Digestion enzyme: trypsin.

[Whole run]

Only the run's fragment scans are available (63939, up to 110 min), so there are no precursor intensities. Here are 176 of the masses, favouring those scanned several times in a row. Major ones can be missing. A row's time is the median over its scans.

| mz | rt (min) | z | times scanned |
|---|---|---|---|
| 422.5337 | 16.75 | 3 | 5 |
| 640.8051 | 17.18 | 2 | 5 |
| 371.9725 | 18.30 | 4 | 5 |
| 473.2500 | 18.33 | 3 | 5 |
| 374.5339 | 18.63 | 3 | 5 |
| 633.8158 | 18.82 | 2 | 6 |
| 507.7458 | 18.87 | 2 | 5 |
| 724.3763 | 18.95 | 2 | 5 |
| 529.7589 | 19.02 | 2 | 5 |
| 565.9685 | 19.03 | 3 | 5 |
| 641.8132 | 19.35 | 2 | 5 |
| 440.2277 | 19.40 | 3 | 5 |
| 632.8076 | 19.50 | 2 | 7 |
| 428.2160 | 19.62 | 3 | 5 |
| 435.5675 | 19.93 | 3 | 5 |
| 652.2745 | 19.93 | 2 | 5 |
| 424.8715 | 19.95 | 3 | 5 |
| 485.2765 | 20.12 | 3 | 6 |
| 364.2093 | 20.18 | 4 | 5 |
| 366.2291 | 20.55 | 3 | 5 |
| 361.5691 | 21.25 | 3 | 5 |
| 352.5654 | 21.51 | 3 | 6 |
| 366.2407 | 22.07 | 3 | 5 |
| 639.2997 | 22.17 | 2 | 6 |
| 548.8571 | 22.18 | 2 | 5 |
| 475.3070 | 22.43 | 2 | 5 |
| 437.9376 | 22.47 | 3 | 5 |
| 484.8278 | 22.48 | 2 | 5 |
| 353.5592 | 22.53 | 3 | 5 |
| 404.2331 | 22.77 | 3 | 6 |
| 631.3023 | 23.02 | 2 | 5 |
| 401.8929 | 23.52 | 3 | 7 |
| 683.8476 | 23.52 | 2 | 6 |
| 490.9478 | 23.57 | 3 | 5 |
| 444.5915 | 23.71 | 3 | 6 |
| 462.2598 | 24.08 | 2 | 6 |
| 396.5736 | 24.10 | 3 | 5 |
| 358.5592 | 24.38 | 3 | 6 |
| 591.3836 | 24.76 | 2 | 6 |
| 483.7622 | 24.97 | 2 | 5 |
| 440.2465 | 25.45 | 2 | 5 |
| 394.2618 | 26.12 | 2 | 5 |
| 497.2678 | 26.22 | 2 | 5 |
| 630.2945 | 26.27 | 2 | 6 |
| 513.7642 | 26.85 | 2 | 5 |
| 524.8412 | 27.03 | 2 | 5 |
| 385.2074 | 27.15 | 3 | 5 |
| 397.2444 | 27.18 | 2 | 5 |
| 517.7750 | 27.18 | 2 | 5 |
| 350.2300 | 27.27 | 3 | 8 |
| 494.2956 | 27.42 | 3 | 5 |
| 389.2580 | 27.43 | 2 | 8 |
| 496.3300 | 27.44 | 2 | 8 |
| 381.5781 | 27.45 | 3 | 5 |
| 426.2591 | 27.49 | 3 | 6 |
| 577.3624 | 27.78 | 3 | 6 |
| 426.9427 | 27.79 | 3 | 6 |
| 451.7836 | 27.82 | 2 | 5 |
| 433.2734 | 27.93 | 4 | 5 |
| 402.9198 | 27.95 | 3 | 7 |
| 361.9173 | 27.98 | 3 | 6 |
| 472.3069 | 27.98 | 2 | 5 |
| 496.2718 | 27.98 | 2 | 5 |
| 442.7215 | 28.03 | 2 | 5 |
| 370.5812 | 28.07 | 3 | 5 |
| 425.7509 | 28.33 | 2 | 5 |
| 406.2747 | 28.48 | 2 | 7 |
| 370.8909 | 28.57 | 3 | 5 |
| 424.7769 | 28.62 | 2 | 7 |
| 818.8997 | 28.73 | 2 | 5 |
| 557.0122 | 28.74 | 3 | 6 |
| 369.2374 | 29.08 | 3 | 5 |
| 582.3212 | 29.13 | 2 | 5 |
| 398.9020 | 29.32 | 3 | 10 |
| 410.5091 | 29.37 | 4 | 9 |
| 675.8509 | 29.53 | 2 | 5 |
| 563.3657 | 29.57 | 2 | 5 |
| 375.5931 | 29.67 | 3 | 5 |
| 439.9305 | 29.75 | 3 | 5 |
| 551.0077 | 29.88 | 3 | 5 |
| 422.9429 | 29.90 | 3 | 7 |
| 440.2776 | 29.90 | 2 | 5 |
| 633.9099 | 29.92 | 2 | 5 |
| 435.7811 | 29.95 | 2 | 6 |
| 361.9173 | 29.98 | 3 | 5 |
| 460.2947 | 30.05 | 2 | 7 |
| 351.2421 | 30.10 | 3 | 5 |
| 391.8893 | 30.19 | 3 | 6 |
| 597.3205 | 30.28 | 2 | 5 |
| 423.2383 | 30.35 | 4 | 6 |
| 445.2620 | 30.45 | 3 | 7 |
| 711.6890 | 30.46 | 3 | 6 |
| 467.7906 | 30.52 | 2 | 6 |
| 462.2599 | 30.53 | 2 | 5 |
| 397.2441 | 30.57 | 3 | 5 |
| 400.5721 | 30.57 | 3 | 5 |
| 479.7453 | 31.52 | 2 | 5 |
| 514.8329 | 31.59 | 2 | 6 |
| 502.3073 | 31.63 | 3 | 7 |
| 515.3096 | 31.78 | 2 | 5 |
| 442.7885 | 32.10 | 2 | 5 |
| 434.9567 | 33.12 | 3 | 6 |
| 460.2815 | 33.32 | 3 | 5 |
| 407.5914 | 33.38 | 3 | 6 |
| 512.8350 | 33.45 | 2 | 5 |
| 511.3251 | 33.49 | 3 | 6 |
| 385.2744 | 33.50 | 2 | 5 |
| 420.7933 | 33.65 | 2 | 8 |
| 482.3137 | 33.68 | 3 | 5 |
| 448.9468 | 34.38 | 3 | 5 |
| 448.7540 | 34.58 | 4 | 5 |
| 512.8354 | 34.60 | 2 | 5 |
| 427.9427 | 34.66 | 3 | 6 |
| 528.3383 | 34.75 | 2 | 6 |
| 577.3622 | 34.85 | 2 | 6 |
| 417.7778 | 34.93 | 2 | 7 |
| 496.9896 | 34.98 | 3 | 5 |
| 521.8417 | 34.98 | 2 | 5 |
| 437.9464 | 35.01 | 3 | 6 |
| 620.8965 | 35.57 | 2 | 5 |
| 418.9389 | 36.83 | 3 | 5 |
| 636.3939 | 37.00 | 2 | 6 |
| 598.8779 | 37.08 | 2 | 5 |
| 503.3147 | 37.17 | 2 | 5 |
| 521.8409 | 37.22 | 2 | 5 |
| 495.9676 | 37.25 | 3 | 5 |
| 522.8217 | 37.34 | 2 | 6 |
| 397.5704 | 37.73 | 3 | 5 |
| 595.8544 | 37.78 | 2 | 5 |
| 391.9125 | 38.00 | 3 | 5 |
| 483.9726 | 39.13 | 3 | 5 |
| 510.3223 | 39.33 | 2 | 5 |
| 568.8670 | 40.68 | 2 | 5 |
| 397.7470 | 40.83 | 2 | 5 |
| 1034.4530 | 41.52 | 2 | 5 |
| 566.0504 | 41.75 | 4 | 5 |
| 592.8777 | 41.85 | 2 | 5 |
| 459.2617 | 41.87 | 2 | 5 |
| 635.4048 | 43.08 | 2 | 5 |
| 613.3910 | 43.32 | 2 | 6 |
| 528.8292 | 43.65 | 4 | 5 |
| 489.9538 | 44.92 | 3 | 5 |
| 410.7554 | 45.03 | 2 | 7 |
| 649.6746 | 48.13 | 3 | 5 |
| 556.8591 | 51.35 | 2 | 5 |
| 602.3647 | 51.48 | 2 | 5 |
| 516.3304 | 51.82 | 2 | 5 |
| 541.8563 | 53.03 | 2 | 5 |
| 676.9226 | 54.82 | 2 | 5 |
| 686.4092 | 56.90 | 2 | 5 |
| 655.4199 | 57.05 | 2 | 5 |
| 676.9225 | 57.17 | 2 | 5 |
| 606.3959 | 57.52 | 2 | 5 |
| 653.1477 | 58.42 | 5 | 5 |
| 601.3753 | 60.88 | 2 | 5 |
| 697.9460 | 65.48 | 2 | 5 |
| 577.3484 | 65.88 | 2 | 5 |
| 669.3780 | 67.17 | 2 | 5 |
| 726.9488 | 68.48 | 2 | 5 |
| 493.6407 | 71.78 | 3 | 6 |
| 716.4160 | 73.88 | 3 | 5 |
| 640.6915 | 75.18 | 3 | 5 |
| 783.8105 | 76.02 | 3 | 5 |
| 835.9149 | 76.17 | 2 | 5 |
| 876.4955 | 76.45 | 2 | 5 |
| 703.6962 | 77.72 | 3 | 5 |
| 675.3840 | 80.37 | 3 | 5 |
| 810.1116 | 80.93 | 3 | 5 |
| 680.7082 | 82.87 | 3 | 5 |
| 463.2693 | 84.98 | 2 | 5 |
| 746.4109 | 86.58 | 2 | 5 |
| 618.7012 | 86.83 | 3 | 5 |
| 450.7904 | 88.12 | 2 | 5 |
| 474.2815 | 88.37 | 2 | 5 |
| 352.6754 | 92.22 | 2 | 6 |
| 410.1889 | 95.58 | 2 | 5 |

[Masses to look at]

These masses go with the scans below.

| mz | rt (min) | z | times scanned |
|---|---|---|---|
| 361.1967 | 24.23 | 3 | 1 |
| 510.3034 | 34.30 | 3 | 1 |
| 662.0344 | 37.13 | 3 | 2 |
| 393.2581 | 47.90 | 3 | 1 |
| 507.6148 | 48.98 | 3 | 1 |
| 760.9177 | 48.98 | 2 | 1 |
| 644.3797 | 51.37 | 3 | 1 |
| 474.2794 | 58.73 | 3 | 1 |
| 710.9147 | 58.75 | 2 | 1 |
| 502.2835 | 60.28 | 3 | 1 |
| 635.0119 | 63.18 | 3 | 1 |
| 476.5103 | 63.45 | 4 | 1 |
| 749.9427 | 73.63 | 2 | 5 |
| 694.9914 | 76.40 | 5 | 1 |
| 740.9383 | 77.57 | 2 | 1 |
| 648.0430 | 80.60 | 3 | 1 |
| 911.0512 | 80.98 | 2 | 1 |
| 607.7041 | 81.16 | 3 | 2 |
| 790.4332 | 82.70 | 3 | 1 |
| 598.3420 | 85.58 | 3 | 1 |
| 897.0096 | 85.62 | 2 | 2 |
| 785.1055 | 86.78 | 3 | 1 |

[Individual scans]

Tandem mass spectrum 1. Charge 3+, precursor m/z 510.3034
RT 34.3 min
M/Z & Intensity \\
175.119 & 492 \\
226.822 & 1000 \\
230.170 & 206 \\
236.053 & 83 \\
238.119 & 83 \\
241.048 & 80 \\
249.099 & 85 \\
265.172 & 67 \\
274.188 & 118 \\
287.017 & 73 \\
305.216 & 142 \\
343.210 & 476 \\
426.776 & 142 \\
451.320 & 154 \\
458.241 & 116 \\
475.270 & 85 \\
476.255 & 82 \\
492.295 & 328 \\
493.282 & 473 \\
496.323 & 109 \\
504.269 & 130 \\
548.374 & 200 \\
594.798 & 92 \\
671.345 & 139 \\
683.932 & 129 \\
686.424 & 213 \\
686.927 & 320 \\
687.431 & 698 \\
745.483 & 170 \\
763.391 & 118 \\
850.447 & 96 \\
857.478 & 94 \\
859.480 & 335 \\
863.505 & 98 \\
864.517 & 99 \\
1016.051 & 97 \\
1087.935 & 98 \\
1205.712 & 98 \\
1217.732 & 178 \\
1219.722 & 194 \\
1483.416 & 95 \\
Peptide matches: no peptide assigned

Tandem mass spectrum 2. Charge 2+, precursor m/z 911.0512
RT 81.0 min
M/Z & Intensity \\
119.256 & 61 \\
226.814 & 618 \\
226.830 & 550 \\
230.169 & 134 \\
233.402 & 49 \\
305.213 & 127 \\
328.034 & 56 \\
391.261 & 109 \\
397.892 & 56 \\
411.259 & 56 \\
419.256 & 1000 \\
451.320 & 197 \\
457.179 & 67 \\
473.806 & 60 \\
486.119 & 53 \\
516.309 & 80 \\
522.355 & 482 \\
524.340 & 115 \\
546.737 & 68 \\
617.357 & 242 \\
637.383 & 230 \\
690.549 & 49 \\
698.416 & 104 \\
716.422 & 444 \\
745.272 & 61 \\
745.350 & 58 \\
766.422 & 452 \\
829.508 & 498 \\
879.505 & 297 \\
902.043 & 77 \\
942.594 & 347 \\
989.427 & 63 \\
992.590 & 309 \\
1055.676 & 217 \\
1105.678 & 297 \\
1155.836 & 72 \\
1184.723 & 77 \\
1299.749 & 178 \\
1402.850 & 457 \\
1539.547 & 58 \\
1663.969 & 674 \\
Peptide matches:
1. [TMTpro]-NPTVLLIEDAK[TMTpro] - 0.99
Assignments:
451.320  y1
522.355  y2
637.383  y3
766.422  y4
879.505  y5
992.590  y6
1105.678  y7
1402.850  y10
419.256  b1
516.309  b2
617.357  b3
716.422  b4
829.508  b5
942.594  b6
1055.676  b7
1184.723  b8
1299.749  b9
698.416  b4-H2O
391.261  a1
902.043  precursor-H2O^2
411.259  int. PTVL
524.340  int. PTVLL
305.213  cleaved tag

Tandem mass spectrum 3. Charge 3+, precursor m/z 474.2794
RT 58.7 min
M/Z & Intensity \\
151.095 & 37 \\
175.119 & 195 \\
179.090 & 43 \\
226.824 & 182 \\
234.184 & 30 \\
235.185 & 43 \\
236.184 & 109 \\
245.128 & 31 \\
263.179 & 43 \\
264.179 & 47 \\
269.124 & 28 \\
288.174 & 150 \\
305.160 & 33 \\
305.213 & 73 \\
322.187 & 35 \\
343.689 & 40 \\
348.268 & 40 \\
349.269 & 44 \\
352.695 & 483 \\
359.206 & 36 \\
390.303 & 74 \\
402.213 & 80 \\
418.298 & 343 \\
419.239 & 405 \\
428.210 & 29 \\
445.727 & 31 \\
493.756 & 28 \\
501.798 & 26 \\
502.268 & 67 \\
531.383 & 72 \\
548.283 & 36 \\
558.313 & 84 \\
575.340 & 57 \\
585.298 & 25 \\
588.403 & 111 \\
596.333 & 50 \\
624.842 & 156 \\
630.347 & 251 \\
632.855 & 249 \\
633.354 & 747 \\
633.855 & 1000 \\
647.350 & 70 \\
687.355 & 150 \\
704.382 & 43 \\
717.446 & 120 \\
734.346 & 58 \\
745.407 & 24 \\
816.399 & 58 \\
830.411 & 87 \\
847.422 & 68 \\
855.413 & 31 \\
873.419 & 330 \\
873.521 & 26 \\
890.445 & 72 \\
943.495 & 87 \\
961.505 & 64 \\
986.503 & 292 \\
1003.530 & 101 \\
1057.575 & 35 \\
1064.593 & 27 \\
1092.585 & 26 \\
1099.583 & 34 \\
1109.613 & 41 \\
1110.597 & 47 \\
Peptide matches:
1. [TMTpro]-LLGEERPFR - 0.99
Assignments:
175.119  y1
322.187  y2
419.239  y3
575.340  y4
288.174  y4^2
704.382  y5
352.695  y5^2
890.445  y7
445.727  y7^2
1003.530  y8
502.268  y8^2
418.298  b1
531.383  b2
588.403  b3
717.446  b4
501.798  b6^2
305.160  y2-NH3
402.213  y3-NH3
558.313  y4-NH3
687.355  y5-NH3
343.689  y5-H2O^2
816.399  y6-NH3
873.419  y7-NH3
986.503  y8-NH3
493.756  y8-NH3^2
390.303  a1
245.128  int. PF
305.213  cleaved tag

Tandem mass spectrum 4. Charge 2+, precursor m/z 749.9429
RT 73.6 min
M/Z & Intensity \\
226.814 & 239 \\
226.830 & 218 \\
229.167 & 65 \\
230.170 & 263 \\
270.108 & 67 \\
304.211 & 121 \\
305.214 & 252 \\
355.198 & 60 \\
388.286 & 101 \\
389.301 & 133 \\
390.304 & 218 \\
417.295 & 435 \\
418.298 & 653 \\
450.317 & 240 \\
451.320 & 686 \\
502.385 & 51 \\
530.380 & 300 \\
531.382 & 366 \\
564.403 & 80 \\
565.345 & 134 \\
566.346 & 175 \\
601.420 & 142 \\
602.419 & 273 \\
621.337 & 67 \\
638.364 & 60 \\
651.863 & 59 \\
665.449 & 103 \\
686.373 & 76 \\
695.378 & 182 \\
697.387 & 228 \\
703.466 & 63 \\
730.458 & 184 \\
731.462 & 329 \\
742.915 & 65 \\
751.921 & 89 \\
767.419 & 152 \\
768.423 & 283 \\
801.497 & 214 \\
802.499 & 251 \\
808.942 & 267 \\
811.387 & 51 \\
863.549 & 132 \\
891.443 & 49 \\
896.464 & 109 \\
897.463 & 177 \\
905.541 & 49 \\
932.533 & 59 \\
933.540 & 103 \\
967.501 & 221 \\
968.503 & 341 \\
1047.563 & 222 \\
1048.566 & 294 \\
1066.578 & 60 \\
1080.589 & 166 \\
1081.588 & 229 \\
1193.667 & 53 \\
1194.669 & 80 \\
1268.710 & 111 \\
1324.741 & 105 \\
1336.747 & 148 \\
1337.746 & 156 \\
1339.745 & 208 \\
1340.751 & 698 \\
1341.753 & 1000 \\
Peptide matches:
1. [TMTpro]-LIAEAMDK[TMTpro] - 0.99
Assignments:
451.320  y1
566.346  y2
697.387  y3
768.423  y4
897.463  y5
968.503  y6
1081.588  y7
418.298  b1
531.382  b2
602.419  b3
731.462  b4
802.499  b5
933.540  b6
1048.566  b7
390.304  a1
703.466  a4
905.541  a6
305.214  cleaved tag

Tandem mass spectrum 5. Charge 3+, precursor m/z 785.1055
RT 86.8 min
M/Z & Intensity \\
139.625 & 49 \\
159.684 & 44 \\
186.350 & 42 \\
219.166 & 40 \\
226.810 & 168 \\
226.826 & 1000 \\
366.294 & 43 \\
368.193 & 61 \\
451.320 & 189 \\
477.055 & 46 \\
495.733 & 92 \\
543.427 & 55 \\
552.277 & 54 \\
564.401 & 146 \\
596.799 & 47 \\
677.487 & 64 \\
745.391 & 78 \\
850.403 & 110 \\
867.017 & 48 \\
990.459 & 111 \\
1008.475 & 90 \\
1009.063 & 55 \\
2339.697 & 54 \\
Peptide matches:
1. [TMTpro]-QGNMDASIAQLQDILK[TMTpro] - 0.90
Assignments:
451.320  y1
564.401  y2
677.487  y3
850.403  b5
1008.475  b7
990.459  b7-H2O

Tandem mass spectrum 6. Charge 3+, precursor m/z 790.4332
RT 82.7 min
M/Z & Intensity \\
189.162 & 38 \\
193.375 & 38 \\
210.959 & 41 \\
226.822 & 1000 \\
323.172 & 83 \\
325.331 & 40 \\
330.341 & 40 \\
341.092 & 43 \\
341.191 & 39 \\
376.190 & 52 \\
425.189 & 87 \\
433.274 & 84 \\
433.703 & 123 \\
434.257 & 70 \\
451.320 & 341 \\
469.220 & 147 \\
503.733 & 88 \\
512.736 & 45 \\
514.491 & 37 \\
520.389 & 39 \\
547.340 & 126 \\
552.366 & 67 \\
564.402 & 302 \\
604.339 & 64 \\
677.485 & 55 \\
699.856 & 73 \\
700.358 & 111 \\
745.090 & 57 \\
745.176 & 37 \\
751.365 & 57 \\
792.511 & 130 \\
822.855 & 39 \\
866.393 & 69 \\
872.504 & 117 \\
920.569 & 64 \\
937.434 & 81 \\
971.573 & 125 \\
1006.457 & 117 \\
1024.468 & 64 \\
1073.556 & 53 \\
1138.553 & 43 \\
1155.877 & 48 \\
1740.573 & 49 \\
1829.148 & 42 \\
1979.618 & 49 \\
Compared with scan 5, the neutral mass is about 15.98 Da heavier. Recurring here: that scan's y1, y2 and y3. Moved by the same mass: that scan's b5 to 866.393, b7 to 1024.468.
Peptide matches:
1. [TMTpro]-QGNM[Oxidation]DASIAQLQDILK[TMTpro] - 0.90
Assignments:
451.320  y1
564.402  y2
677.485  y3
792.511  y4
920.569  y5
433.274  b1
604.339  b3
751.365  b4
866.393  b5
937.434  b6
1024.468  b7
1006.457  b7-H2O
1073.556  b8-CH4SO

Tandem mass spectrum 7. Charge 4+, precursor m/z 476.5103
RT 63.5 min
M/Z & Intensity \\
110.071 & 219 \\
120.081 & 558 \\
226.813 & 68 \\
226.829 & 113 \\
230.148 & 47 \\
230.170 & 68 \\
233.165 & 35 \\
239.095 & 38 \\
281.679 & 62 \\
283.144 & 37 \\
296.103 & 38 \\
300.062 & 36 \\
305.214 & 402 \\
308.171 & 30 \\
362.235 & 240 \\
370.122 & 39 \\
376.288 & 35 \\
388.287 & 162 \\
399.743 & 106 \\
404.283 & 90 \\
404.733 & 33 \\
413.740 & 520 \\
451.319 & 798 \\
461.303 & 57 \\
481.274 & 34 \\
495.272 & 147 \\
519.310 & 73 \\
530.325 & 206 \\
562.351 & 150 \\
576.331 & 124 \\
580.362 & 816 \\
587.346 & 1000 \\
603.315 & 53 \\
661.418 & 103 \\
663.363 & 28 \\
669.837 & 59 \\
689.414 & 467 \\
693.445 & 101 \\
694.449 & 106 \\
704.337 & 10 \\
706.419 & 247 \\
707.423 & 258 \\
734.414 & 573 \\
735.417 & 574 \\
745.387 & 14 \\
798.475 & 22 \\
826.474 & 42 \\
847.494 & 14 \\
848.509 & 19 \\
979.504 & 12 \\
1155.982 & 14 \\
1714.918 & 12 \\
Peptide matches:
1. [TMTpro]-VDGLHYFSDNK[TMTpro] - 0.99
Assignments:
451.319  y1
404.283  b1
519.310  b2
576.331  b3
689.414  b4
826.474  b5
413.740  b5^2
495.272  b6^2
669.837  b9^2
663.363  y3-NH3
404.733  b5-H2O^2
603.315  b8-H2O^2
376.288  a1
661.418  a4
798.475  a5
308.171  int. GLH
110.071  immonium H
120.081  immonium F
305.214  cleaved tag

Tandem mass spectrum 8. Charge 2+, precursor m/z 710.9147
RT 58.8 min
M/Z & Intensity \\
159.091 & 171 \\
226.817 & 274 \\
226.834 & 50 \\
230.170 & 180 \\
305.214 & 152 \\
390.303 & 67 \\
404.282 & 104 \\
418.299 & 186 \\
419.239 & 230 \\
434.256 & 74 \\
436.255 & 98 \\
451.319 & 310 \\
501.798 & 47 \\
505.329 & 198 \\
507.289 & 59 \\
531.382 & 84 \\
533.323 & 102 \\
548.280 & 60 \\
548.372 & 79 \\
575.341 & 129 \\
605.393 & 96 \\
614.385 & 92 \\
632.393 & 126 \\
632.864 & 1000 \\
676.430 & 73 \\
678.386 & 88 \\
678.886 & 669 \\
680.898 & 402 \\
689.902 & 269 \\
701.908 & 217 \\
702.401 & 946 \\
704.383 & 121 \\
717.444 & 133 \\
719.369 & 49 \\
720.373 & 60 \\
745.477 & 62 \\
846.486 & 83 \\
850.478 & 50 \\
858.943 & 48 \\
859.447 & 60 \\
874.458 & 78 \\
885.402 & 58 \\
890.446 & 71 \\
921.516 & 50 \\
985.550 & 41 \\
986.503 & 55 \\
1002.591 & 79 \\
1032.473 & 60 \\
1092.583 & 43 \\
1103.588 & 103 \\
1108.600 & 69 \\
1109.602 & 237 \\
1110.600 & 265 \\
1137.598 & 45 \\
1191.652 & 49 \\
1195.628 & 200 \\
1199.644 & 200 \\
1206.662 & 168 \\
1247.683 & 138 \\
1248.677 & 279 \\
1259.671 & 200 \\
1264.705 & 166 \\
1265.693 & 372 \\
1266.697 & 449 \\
Same neutral mass as scan 3, in a different charge state and at about the same time. The peaks in common include scan 3's b1, b2, b4, b6^2, y3, y4, y5 and y7.
Peptide matches:
1. [TMTpro]-LLGEERPFR - 0.99
Assignments:
419.239  y3
575.341  y4
704.383  y5
890.446  y7
418.299  b1
531.382  b2
717.444  b4
846.486  b5
1002.591  b6
501.798  b6^2
986.503  y8-NH3
390.303  a1
701.908  precursor-H2O^2
702.401  precursor-NH3^2
305.214  cleaved tag

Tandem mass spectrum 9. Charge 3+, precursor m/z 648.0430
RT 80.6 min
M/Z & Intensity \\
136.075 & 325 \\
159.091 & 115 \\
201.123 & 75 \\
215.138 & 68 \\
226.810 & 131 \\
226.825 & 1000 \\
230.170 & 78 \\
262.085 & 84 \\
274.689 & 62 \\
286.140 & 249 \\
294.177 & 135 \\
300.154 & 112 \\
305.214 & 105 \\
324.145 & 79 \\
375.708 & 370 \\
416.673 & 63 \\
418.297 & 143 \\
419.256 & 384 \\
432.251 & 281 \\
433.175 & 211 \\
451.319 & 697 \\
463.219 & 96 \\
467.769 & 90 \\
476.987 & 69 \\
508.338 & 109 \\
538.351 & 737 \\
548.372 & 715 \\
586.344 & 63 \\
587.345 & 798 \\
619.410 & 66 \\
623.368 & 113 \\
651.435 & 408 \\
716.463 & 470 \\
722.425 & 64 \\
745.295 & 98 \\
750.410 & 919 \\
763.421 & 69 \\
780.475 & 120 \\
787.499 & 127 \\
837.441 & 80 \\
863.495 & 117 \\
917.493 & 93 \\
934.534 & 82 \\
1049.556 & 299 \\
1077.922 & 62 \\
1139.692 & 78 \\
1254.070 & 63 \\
Peptide matches:
1. [TMTpro]-NPAYLADLELSK[TMTpro] - 0.99
Assignments:
451.319  y1
538.351  y2
651.435  y3
780.475  y4
419.256  b1
587.345  b3
750.410  b4
863.495  b5
934.534  b6
1049.556  b7
201.123  int. LS
300.154  int. LAD
463.219  int. YLAD
136.075  immonium Y
305.214  cleaved tag

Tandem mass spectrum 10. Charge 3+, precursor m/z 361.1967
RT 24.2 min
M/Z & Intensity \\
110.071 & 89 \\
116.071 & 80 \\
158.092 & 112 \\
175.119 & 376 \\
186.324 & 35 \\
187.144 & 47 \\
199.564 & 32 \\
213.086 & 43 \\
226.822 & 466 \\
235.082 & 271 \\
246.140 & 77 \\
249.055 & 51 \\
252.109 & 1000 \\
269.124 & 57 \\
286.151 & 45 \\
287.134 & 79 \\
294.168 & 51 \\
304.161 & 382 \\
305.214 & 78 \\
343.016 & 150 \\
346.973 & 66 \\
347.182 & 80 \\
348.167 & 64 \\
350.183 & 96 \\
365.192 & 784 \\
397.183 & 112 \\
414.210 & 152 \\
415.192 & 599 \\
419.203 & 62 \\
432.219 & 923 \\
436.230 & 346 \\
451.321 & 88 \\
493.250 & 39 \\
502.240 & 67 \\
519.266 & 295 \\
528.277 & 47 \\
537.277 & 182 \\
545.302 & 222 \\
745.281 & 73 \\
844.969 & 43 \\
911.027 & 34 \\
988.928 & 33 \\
Peptide matches:
1. NHIATLQER - 0.99
Assignments:
175.119  y1
304.161  y2
432.219  y3
545.302  y4
252.109  b2
365.192  b3
436.230  b4
537.277  b5
158.092  y1-NH3
286.151  y2-H2O
287.134  y2-NH3
414.210  y3-H2O
415.192  y3-NH3
528.277  y4-NH3
235.082  b2-NH3
347.182  b3-H2O
348.167  b3-NH3
419.203  b4-NH3
519.266  b5-H2O
110.071  immonium H

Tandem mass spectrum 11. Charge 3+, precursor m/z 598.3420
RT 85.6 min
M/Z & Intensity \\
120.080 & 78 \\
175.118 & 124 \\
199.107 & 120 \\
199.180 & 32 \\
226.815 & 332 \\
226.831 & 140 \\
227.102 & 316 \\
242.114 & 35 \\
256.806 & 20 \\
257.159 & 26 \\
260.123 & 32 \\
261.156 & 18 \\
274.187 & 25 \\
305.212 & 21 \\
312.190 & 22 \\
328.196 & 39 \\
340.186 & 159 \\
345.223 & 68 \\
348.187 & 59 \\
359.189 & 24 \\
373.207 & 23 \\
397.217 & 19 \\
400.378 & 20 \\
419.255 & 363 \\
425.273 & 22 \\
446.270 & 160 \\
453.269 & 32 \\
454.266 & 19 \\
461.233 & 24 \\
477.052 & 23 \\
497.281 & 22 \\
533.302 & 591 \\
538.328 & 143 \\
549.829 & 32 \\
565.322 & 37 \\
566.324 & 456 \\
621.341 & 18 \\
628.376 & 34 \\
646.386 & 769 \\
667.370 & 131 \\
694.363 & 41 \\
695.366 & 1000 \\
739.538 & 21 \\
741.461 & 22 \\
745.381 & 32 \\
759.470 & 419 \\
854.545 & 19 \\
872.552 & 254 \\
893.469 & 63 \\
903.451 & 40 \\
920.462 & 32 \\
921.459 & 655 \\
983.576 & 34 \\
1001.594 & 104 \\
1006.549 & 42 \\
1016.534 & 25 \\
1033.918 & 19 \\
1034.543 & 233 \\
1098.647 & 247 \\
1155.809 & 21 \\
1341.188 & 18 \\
Peptide matches:
1. [TMTpro]-NFEPELILSTAVR - 0.99
Assignments:
175.118  y1
274.187  y2
345.223  y3
446.270  y4
533.302  y5
646.386  y6
759.470  y7
872.552  y8
1001.594  y9
1098.647  y10
549.829  y10^2
419.255  b1
566.324  b2
695.366  b3
921.459  b5
1034.543  b6
257.159  y2-NH3
328.196  y3-NH3
628.376  y6-H2O
741.461  y7-H2O
854.545  y8-H2O
983.576  y9-H2O
903.451  b5-H2O
1016.534  b6-H2O
538.328  a2
667.370  a3
893.469  a5
1006.549  a6
199.107  int. EP-CO
227.102  int. EP
242.114  int. STA-H2O
260.123  int. STA
340.186  int. PEL
359.189  int. STAV
373.207  int. LSTA
453.269  int. PELI
120.080  immonium F
305.212  cleaved tag

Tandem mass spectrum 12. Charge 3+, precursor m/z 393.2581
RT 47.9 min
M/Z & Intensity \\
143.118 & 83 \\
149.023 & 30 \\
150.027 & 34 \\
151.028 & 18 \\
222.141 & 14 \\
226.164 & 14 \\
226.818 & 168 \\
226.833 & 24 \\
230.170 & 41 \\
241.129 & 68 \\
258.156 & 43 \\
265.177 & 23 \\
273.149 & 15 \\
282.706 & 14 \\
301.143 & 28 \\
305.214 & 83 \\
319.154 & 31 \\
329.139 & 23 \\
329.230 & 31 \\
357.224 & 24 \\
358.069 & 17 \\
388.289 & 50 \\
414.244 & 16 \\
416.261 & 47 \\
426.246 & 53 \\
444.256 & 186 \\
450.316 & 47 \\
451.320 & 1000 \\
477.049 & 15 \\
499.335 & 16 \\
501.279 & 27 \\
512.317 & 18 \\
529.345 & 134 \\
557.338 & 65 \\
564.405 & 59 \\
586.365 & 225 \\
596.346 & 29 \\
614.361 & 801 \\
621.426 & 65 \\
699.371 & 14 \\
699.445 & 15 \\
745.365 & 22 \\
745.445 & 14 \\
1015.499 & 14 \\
Peptide matches:
1. TRVSLGLK[TMTpro] - 0.99
Assignments:
451.320  y1
226.164  y1^2
564.405  y2
282.706  y2^2
621.426  y3
258.156  b2
357.224  b3
444.256  b4
557.338  b5
614.361  b6
241.129  b2-NH3
426.246  b4-H2O
596.346  b6-H2O
329.230  a3
416.261  a4
529.345  a5
586.365  a6
305.214  cleaved tag

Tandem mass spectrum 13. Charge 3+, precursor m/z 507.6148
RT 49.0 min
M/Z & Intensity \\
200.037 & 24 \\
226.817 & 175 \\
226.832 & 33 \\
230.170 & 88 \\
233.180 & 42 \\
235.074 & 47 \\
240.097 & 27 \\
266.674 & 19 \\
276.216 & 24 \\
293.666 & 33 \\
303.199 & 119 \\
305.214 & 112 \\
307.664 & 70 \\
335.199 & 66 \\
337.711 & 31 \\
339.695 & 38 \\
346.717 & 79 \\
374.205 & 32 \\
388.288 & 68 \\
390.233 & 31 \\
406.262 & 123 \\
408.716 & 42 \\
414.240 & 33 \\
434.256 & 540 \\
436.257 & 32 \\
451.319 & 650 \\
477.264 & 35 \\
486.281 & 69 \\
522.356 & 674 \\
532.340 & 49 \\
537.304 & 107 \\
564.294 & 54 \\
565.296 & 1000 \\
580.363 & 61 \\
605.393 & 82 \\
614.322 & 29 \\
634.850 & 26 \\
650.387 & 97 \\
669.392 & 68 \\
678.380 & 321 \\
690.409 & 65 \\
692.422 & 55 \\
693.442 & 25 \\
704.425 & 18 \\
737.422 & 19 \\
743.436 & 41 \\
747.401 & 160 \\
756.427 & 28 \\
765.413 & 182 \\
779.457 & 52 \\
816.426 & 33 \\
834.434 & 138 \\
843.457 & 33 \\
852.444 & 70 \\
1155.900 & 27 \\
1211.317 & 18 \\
Peptide matches:
1. [TMTpro]-EMISSM[Oxidation]AK[TMTpro] - 0.99
Assignments:
451.319  y1
522.356  y2
669.392  y3
335.199  y3^2
756.427  y4
843.457  y5
434.256  b1
565.296  b2
678.380  b3
765.413  b4
852.444  b5
605.393  y3-CH4SO
303.199  y3-CH4SO^2
692.422  y4-CH4SO
779.457  y5-CH4SO
747.401  b4-H2O
834.434  b5-H2O
406.262  a1
537.304  a2
650.387  a3
737.422  a4
486.281  precursor-CH4SO^3
235.074  int. SM[Oxidation]
305.214  cleaved tag

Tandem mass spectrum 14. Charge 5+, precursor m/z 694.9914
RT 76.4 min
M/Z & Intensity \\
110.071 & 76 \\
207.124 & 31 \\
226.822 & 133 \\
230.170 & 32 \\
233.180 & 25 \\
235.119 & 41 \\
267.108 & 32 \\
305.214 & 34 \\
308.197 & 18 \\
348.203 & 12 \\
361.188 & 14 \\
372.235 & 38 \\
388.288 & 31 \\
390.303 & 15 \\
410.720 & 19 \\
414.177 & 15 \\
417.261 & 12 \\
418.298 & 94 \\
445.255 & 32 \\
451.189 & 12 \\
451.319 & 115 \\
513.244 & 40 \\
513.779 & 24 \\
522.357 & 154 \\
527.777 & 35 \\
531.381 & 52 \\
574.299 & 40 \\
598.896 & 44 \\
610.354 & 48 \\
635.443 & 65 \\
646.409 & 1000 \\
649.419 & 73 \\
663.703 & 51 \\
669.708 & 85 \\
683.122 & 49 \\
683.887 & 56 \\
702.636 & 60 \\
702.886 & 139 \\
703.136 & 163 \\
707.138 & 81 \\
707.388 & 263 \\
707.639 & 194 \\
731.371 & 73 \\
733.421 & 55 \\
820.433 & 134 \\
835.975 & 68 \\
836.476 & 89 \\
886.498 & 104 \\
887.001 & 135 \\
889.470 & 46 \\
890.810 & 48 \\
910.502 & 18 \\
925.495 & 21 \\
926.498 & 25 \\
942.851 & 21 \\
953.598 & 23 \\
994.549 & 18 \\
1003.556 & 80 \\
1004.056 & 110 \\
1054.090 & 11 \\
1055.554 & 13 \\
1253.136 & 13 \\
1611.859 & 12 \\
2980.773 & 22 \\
Peptide matches:
1. [TMTpro]-LLDPPLHEFVPHTDEETK[TMTpro]ELAK[TMTpro] - 0.99
Assignments:
451.319  y1
522.357  y2
635.443  y3
598.896  y5^2
649.419  y6^2
835.975  y9^2
886.498  y10^2
1003.556  y12^2
418.298  b1
531.381  b2
646.409  b3
953.598  b6
610.354  b8^2
683.887  b9^2
733.421  b10^2
994.549  y12-H2O^2
390.303  a1
207.124  int. PH-CO
235.119  int. PH
267.108  int. HE
308.197  int. PPL
348.203  int. PLH
414.177  int. HEF
445.255  int. PPLH
513.244  int. HEFV
574.299  int. PPLHE
110.071  immonium H
305.214  cleaved tag
836.476  y9^2 isotope
887.001  y10^2 isotope
1004.056  y12^2 isotope

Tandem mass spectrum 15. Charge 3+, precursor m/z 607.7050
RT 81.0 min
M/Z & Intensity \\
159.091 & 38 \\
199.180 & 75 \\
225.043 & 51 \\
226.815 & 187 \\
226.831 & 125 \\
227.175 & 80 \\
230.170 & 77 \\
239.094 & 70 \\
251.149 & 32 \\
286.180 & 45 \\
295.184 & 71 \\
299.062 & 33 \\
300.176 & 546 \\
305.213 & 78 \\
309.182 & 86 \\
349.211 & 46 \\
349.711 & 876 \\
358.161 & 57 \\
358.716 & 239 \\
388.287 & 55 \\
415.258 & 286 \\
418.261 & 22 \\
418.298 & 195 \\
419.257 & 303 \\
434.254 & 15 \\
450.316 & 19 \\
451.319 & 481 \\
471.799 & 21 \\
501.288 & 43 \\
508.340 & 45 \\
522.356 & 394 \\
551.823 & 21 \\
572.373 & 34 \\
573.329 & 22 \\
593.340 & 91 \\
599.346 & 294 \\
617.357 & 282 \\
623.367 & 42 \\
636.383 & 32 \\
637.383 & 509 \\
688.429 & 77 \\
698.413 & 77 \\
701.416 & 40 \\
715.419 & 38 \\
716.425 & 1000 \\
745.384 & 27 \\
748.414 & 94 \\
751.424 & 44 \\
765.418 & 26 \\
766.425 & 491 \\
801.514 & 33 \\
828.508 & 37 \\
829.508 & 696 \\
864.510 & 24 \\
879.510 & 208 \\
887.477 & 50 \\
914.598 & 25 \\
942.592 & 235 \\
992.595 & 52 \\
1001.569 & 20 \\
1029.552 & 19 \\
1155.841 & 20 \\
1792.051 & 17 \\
Same neutral mass as scan 2, at another charge and at about the same time. The peaks in common include scan 2's b5, b6, y1, y2, y3, y4, y5 and y6.
Peptide matches:
1. [TMTpro]-NPTVLLIEDAK[TMTpro] - 0.99
Assignments:
451.319  y1
522.356  y2
637.383  y3
766.425  y4
879.510  y5
992.595  y6
419.257  b1
617.357  b3
716.425  b4
829.508  b5
942.592  b6
748.414  y4-H2O
599.346  b3-H2O
698.413  b4-H2O
688.429  a4
801.514  a5
914.598  a6
199.180  int. LL-CO
227.175  int. LL
358.161  int. IED
305.213  cleaved tag
Likely also present: [TMTpro]-LPGEEGLWQIHLQDGK[TMTpro], charge 4, m/z 607.84; its peaks: y2 508.340, b3 572.373, y3 623.367, b4 701.416, y4 751.424, y5 864.510, b6 887.477, y6 1001.569

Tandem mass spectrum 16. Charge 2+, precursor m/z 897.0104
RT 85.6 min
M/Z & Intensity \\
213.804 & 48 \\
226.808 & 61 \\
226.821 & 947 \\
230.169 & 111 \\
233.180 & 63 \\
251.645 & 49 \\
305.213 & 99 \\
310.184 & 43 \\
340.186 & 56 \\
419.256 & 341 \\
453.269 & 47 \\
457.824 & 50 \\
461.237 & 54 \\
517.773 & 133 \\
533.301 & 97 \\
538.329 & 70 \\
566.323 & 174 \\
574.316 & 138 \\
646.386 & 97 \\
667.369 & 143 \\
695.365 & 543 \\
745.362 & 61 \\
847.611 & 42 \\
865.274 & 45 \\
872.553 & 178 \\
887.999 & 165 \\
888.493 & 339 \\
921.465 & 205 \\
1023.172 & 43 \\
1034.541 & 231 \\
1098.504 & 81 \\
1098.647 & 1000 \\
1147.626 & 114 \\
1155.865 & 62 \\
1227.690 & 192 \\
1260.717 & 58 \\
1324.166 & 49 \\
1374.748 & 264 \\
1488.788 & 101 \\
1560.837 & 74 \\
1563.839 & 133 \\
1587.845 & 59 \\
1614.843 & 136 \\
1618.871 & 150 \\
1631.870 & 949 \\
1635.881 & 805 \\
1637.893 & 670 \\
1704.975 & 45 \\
Same neutral mass as scan 11, at another charge and at about the same time. Shared peaks include scan 11's b2, b3, b5, b6, y5, y6, y8 and y10.
Peptide matches:
1. [TMTpro]-NFEPELILSTAVR - 0.99
Assignments:
533.301  y5
646.386  y6
872.553  y8
1098.647  y10
1227.690  y11
1374.748  y12
419.256  b1
566.323  b2
695.365  b3
921.465  b5
1034.541  b6
1147.626  b7
1260.717  b8
538.329  a2
667.369  a3
887.999  precursor-H2O^2
888.493  precursor-NH3^2
340.186  int. PEL
453.269  int. PELI
305.213  cleaved tag

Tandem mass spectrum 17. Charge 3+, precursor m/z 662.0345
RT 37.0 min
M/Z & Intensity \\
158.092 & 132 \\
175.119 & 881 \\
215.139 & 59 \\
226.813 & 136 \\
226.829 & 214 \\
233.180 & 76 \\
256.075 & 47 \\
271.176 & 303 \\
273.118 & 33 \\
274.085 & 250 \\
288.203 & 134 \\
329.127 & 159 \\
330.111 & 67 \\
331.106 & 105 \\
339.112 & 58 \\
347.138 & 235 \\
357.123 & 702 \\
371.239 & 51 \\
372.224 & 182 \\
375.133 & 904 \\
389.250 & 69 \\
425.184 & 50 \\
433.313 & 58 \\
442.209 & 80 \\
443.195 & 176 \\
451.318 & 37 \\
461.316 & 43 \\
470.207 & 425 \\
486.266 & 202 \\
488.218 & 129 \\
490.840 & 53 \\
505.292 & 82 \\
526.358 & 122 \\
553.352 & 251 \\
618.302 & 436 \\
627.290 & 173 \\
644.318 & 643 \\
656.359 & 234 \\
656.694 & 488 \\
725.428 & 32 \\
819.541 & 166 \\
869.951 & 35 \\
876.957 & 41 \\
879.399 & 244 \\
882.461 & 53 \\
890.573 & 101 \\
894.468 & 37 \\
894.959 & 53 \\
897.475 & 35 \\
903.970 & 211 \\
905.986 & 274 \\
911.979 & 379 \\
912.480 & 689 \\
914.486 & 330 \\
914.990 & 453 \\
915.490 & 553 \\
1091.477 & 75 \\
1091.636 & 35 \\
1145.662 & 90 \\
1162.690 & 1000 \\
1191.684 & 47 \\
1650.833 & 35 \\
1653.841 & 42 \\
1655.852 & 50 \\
Peptide matches:
1. [TMTpro]-RK[TMTpro]PDNVMSASDR - 0.90
Assignments:
175.119  y1
879.399  y8
1091.477  y10
461.316  b1
553.352  b4^2
725.428  b7^2
158.092  y1-NH3
273.118  y2-NH3
656.359  precursor-NH3^3
656.694  precursor-NH3^3 isotope

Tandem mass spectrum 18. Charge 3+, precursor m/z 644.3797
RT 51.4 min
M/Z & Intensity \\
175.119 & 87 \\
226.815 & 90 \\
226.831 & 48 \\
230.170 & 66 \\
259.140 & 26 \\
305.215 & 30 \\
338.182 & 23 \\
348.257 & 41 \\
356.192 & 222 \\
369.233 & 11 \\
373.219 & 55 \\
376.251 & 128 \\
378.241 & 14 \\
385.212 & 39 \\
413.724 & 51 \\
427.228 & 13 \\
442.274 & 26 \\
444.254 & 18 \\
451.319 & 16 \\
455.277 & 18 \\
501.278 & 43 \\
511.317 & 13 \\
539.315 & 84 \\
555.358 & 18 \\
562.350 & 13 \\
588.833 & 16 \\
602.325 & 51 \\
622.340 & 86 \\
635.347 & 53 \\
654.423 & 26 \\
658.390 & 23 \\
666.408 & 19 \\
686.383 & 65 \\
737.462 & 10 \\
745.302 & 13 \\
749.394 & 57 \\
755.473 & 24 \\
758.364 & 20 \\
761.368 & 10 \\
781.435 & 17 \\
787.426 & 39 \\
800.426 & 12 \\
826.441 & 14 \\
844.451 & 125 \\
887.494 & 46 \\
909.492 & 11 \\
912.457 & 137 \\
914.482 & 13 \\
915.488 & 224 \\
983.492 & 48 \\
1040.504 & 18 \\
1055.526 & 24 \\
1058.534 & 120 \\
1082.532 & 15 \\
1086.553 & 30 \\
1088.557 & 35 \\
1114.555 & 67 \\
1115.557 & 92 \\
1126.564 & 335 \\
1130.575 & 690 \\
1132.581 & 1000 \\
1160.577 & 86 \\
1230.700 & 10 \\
Peptide matches:
1. [TMTpro]-HLVTPGIQDSQK[TMTpro] - 0.90
Assignments:
451.319  y1
666.408  y3
781.435  y4
909.492  y5
588.833  y8^2
442.274  b1
555.358  b2
654.423  b3
755.473  b4
378.241  b4^2
455.277  b6^2
562.350  y2-NH3
737.462  b4-H2O
369.233  b4-H2O^2
305.215  cleaved tag
Likely also present: [TMTpro]-AYFTGAPTR, charge 2, m/z 644.35; its peaks: y1 175.119, y3 373.219, y4 444.254, y5 501.278, b2 539.315, y6 602.325, b3 686.383, y7 749.394, b4 787.426, b5 844.451, y8 912.457, b6 915.488

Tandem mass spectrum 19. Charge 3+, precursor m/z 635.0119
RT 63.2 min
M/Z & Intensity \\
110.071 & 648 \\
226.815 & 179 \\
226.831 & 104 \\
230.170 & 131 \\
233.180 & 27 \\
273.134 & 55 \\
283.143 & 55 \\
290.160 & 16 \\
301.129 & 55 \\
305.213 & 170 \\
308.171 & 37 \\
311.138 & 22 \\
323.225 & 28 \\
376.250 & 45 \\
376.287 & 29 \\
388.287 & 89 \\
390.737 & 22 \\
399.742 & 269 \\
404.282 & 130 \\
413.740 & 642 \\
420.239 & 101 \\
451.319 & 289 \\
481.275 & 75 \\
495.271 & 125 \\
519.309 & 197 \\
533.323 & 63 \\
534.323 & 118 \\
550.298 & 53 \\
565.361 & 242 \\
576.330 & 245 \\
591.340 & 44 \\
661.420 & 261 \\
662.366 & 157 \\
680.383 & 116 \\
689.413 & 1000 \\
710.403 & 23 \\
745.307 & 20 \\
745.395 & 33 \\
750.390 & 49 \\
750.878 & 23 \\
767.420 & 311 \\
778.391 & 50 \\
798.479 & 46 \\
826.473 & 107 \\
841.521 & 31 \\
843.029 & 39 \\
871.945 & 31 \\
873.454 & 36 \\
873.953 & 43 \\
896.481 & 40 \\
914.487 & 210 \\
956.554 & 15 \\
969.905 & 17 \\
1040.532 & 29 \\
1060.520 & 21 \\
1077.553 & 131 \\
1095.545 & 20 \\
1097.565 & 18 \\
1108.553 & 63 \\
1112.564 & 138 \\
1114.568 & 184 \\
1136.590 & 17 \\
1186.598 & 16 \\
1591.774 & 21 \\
The same neutral mass as scan 7, in a different charge state and at about the same time. The peaks in common include that scan's b1, b2, b3, b4, b5, b5^2, b6^2 and y1.
Peptide matches:
1. [TMTpro]-VDGLHYFSDNK[TMTpro] - 0.99
Assignments:
451.319  y1
565.361  y2
680.383  y3
767.420  y4
914.487  y5
1077.553  y6
404.282  b1
519.309  b2
576.330  b3
689.413  b4
826.473  b5
413.740  b5^2
495.271  b6^2
896.481  y5-H2O
1060.520  y6-NH3
376.287  a1
661.420  a4
798.479  a5
273.134  int. HY-CO
283.143  int. YF-CO
301.129  int. HY
308.171  int. GLH
311.138  int. YF
110.071  immonium H
305.213  cleaved tag

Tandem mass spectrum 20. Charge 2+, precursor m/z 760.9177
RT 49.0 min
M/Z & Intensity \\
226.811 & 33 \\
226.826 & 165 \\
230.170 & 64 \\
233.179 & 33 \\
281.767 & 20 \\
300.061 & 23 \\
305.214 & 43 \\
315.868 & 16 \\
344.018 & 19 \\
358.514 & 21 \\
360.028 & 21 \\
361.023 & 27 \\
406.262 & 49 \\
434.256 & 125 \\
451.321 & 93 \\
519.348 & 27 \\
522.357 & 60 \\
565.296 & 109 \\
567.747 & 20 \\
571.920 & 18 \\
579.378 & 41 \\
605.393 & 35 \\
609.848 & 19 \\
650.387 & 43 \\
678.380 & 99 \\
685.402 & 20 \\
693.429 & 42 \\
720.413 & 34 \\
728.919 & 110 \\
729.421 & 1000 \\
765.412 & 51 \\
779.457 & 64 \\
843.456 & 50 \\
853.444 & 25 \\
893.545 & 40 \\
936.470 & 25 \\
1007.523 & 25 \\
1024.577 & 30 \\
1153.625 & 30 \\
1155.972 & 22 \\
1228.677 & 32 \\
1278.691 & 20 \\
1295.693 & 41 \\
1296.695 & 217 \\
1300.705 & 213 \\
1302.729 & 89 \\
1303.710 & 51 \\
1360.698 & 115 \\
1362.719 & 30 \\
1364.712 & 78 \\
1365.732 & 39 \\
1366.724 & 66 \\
The same neutral mass as scan 13, in a different charge state and at about the same time. The peaks in common include that scan's b1, b2, b3, b4, y1, y2 and y5.
Peptide matches:
1. [TMTpro]-EMISSM[Oxidation]AK[TMTpro] - 0.99
Assignments:
451.321  y1
522.357  y2
843.456  y5
434.256  b1
565.296  b2
678.380  b3
765.412  b4
605.393  y3-CH4SO
779.457  y5-CH4SO
406.262  a1
650.387  a3
728.919  precursor-CH4SO^2
305.214  cleaved tag

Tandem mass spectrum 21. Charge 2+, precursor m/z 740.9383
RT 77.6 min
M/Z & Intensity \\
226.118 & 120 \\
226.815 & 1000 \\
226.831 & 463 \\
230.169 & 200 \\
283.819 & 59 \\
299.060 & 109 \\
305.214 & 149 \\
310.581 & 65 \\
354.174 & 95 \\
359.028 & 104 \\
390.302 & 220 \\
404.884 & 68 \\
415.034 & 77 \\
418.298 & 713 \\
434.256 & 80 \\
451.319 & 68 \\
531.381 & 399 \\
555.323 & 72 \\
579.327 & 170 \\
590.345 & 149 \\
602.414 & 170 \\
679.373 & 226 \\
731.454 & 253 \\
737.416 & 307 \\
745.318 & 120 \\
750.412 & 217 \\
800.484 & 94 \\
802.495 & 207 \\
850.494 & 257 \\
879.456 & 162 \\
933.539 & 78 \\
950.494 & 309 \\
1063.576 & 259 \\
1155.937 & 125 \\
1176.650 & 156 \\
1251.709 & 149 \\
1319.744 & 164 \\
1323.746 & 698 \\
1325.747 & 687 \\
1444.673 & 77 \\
Against scan 4, the neutral mass is about 18.01 Da lighter. Recurring here: that scan's b1, b2, b3, b4, b5, b6 and y1. Shifted by that mass: that scan's y3 to 679.373, y4 to 750.412, y5 to 879.456, y6 to 950.494, y7 to 1063.576.
Peptide matches:
1. [TMTpro]-LIAEAMD[Dehydrated]K[TMTpro] - 0.90
Assignments:
451.319  y1
679.373  y3
750.412  y4
879.456  y5
950.494  y6
1063.576  y7
418.298  b1
531.381  b2
602.414  b3
731.454  b4
802.495  b5
933.539  b6
390.302  a1
305.214  cleaved tag

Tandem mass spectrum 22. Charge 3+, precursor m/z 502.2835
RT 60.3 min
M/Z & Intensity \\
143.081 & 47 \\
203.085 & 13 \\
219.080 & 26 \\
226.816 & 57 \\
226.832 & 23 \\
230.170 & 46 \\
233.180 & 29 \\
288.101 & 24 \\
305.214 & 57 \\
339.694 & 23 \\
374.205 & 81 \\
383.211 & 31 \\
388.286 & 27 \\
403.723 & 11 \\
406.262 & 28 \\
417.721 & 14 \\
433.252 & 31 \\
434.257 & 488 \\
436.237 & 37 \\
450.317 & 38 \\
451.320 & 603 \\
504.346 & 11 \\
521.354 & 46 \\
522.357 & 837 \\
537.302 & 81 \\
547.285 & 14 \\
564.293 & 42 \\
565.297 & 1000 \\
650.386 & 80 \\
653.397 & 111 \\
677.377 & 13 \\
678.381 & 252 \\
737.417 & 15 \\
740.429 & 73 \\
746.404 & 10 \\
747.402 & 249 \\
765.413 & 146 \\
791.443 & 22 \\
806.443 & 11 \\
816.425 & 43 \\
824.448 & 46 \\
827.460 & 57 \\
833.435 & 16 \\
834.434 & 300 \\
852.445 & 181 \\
Compared with scan 20, this peptide measures about 15.99 Da lighter. Recurring here: that scan's b1, b2, b3, b4, y1 and y2. Shifted by that mass: scan 20's y5 to 827.460.
Peptide matches:
1. [TMTpro]-EMISSMAK[TMTpro] - 0.99
Assignments:
451.320  y1
522.357  y2
653.397  y3
740.429  y4
827.460  y5
434.257  b1
565.297  b2
678.381  b3
765.413  b4
852.445  b5
504.346  y2-H2O
547.285  b2-H2O
747.402  b4-H2O
834.434  b5-H2O
406.262  a1
537.302  a2
650.386  a3
737.417  a4
824.448  a5
203.085  int. MA
219.080  int. SM
305.214  cleaved tag

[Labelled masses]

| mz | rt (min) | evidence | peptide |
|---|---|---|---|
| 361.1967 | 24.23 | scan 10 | NHIATLQER |
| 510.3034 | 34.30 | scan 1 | not assigned |
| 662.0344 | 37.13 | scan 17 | [TMTpro]-RK[TMTpro]PDNVMSASDR |
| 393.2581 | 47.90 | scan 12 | TRVSLGLK[TMTpro] |
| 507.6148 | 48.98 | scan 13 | [TMTpro]-EMISSM[Oxidation]AK[TMTpro] |
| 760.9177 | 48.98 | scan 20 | [TMTpro]-EMISSM[Oxidation]AK[TMTpro] |
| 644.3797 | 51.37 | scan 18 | [TMTpro]-HLVTPGIQDSQK[TMTpro] |
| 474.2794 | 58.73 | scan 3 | [TMTpro]-LLGEERPFR |
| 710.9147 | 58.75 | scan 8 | [TMTpro]-LLGEERPFR |
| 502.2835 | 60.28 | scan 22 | [TMTpro]-EMISSMAK[TMTpro] |
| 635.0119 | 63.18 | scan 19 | [TMTpro]-VDGLHYFSDNK[TMTpro] |
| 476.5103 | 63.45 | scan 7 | [TMTpro]-VDGLHYFSDNK[TMTpro] |
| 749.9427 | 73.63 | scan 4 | [TMTpro]-LIAEAMDK[TMTpro] |
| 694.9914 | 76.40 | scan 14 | [TMTpro]-LLDPPLHEFVPHTDEETK[TMTpro]ELAK[TMTpro] |
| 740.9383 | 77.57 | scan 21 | [TMTpro]-LIAEAMD[Dehydrated]K[TMTpro] |
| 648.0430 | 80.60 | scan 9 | [TMTpro]-NPAYLADLELSK[TMTpro] |
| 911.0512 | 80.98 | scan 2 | [TMTpro]-NPTVLLIEDAK[TMTpro] |
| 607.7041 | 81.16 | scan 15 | [TMTpro]-NPTVLLIEDAK[TMTpro] |
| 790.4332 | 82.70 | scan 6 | [TMTpro]-QGNM[Oxidation]DASIAQLQDILK[TMTpro] |
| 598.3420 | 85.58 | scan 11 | [TMTpro]-NFEPELILSTAVR |
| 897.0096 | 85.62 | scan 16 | [TMTpro]-NFEPELILSTAVR |
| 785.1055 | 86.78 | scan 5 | [TMTpro]-QGNMDASIAQLQDILK[TMTpro] |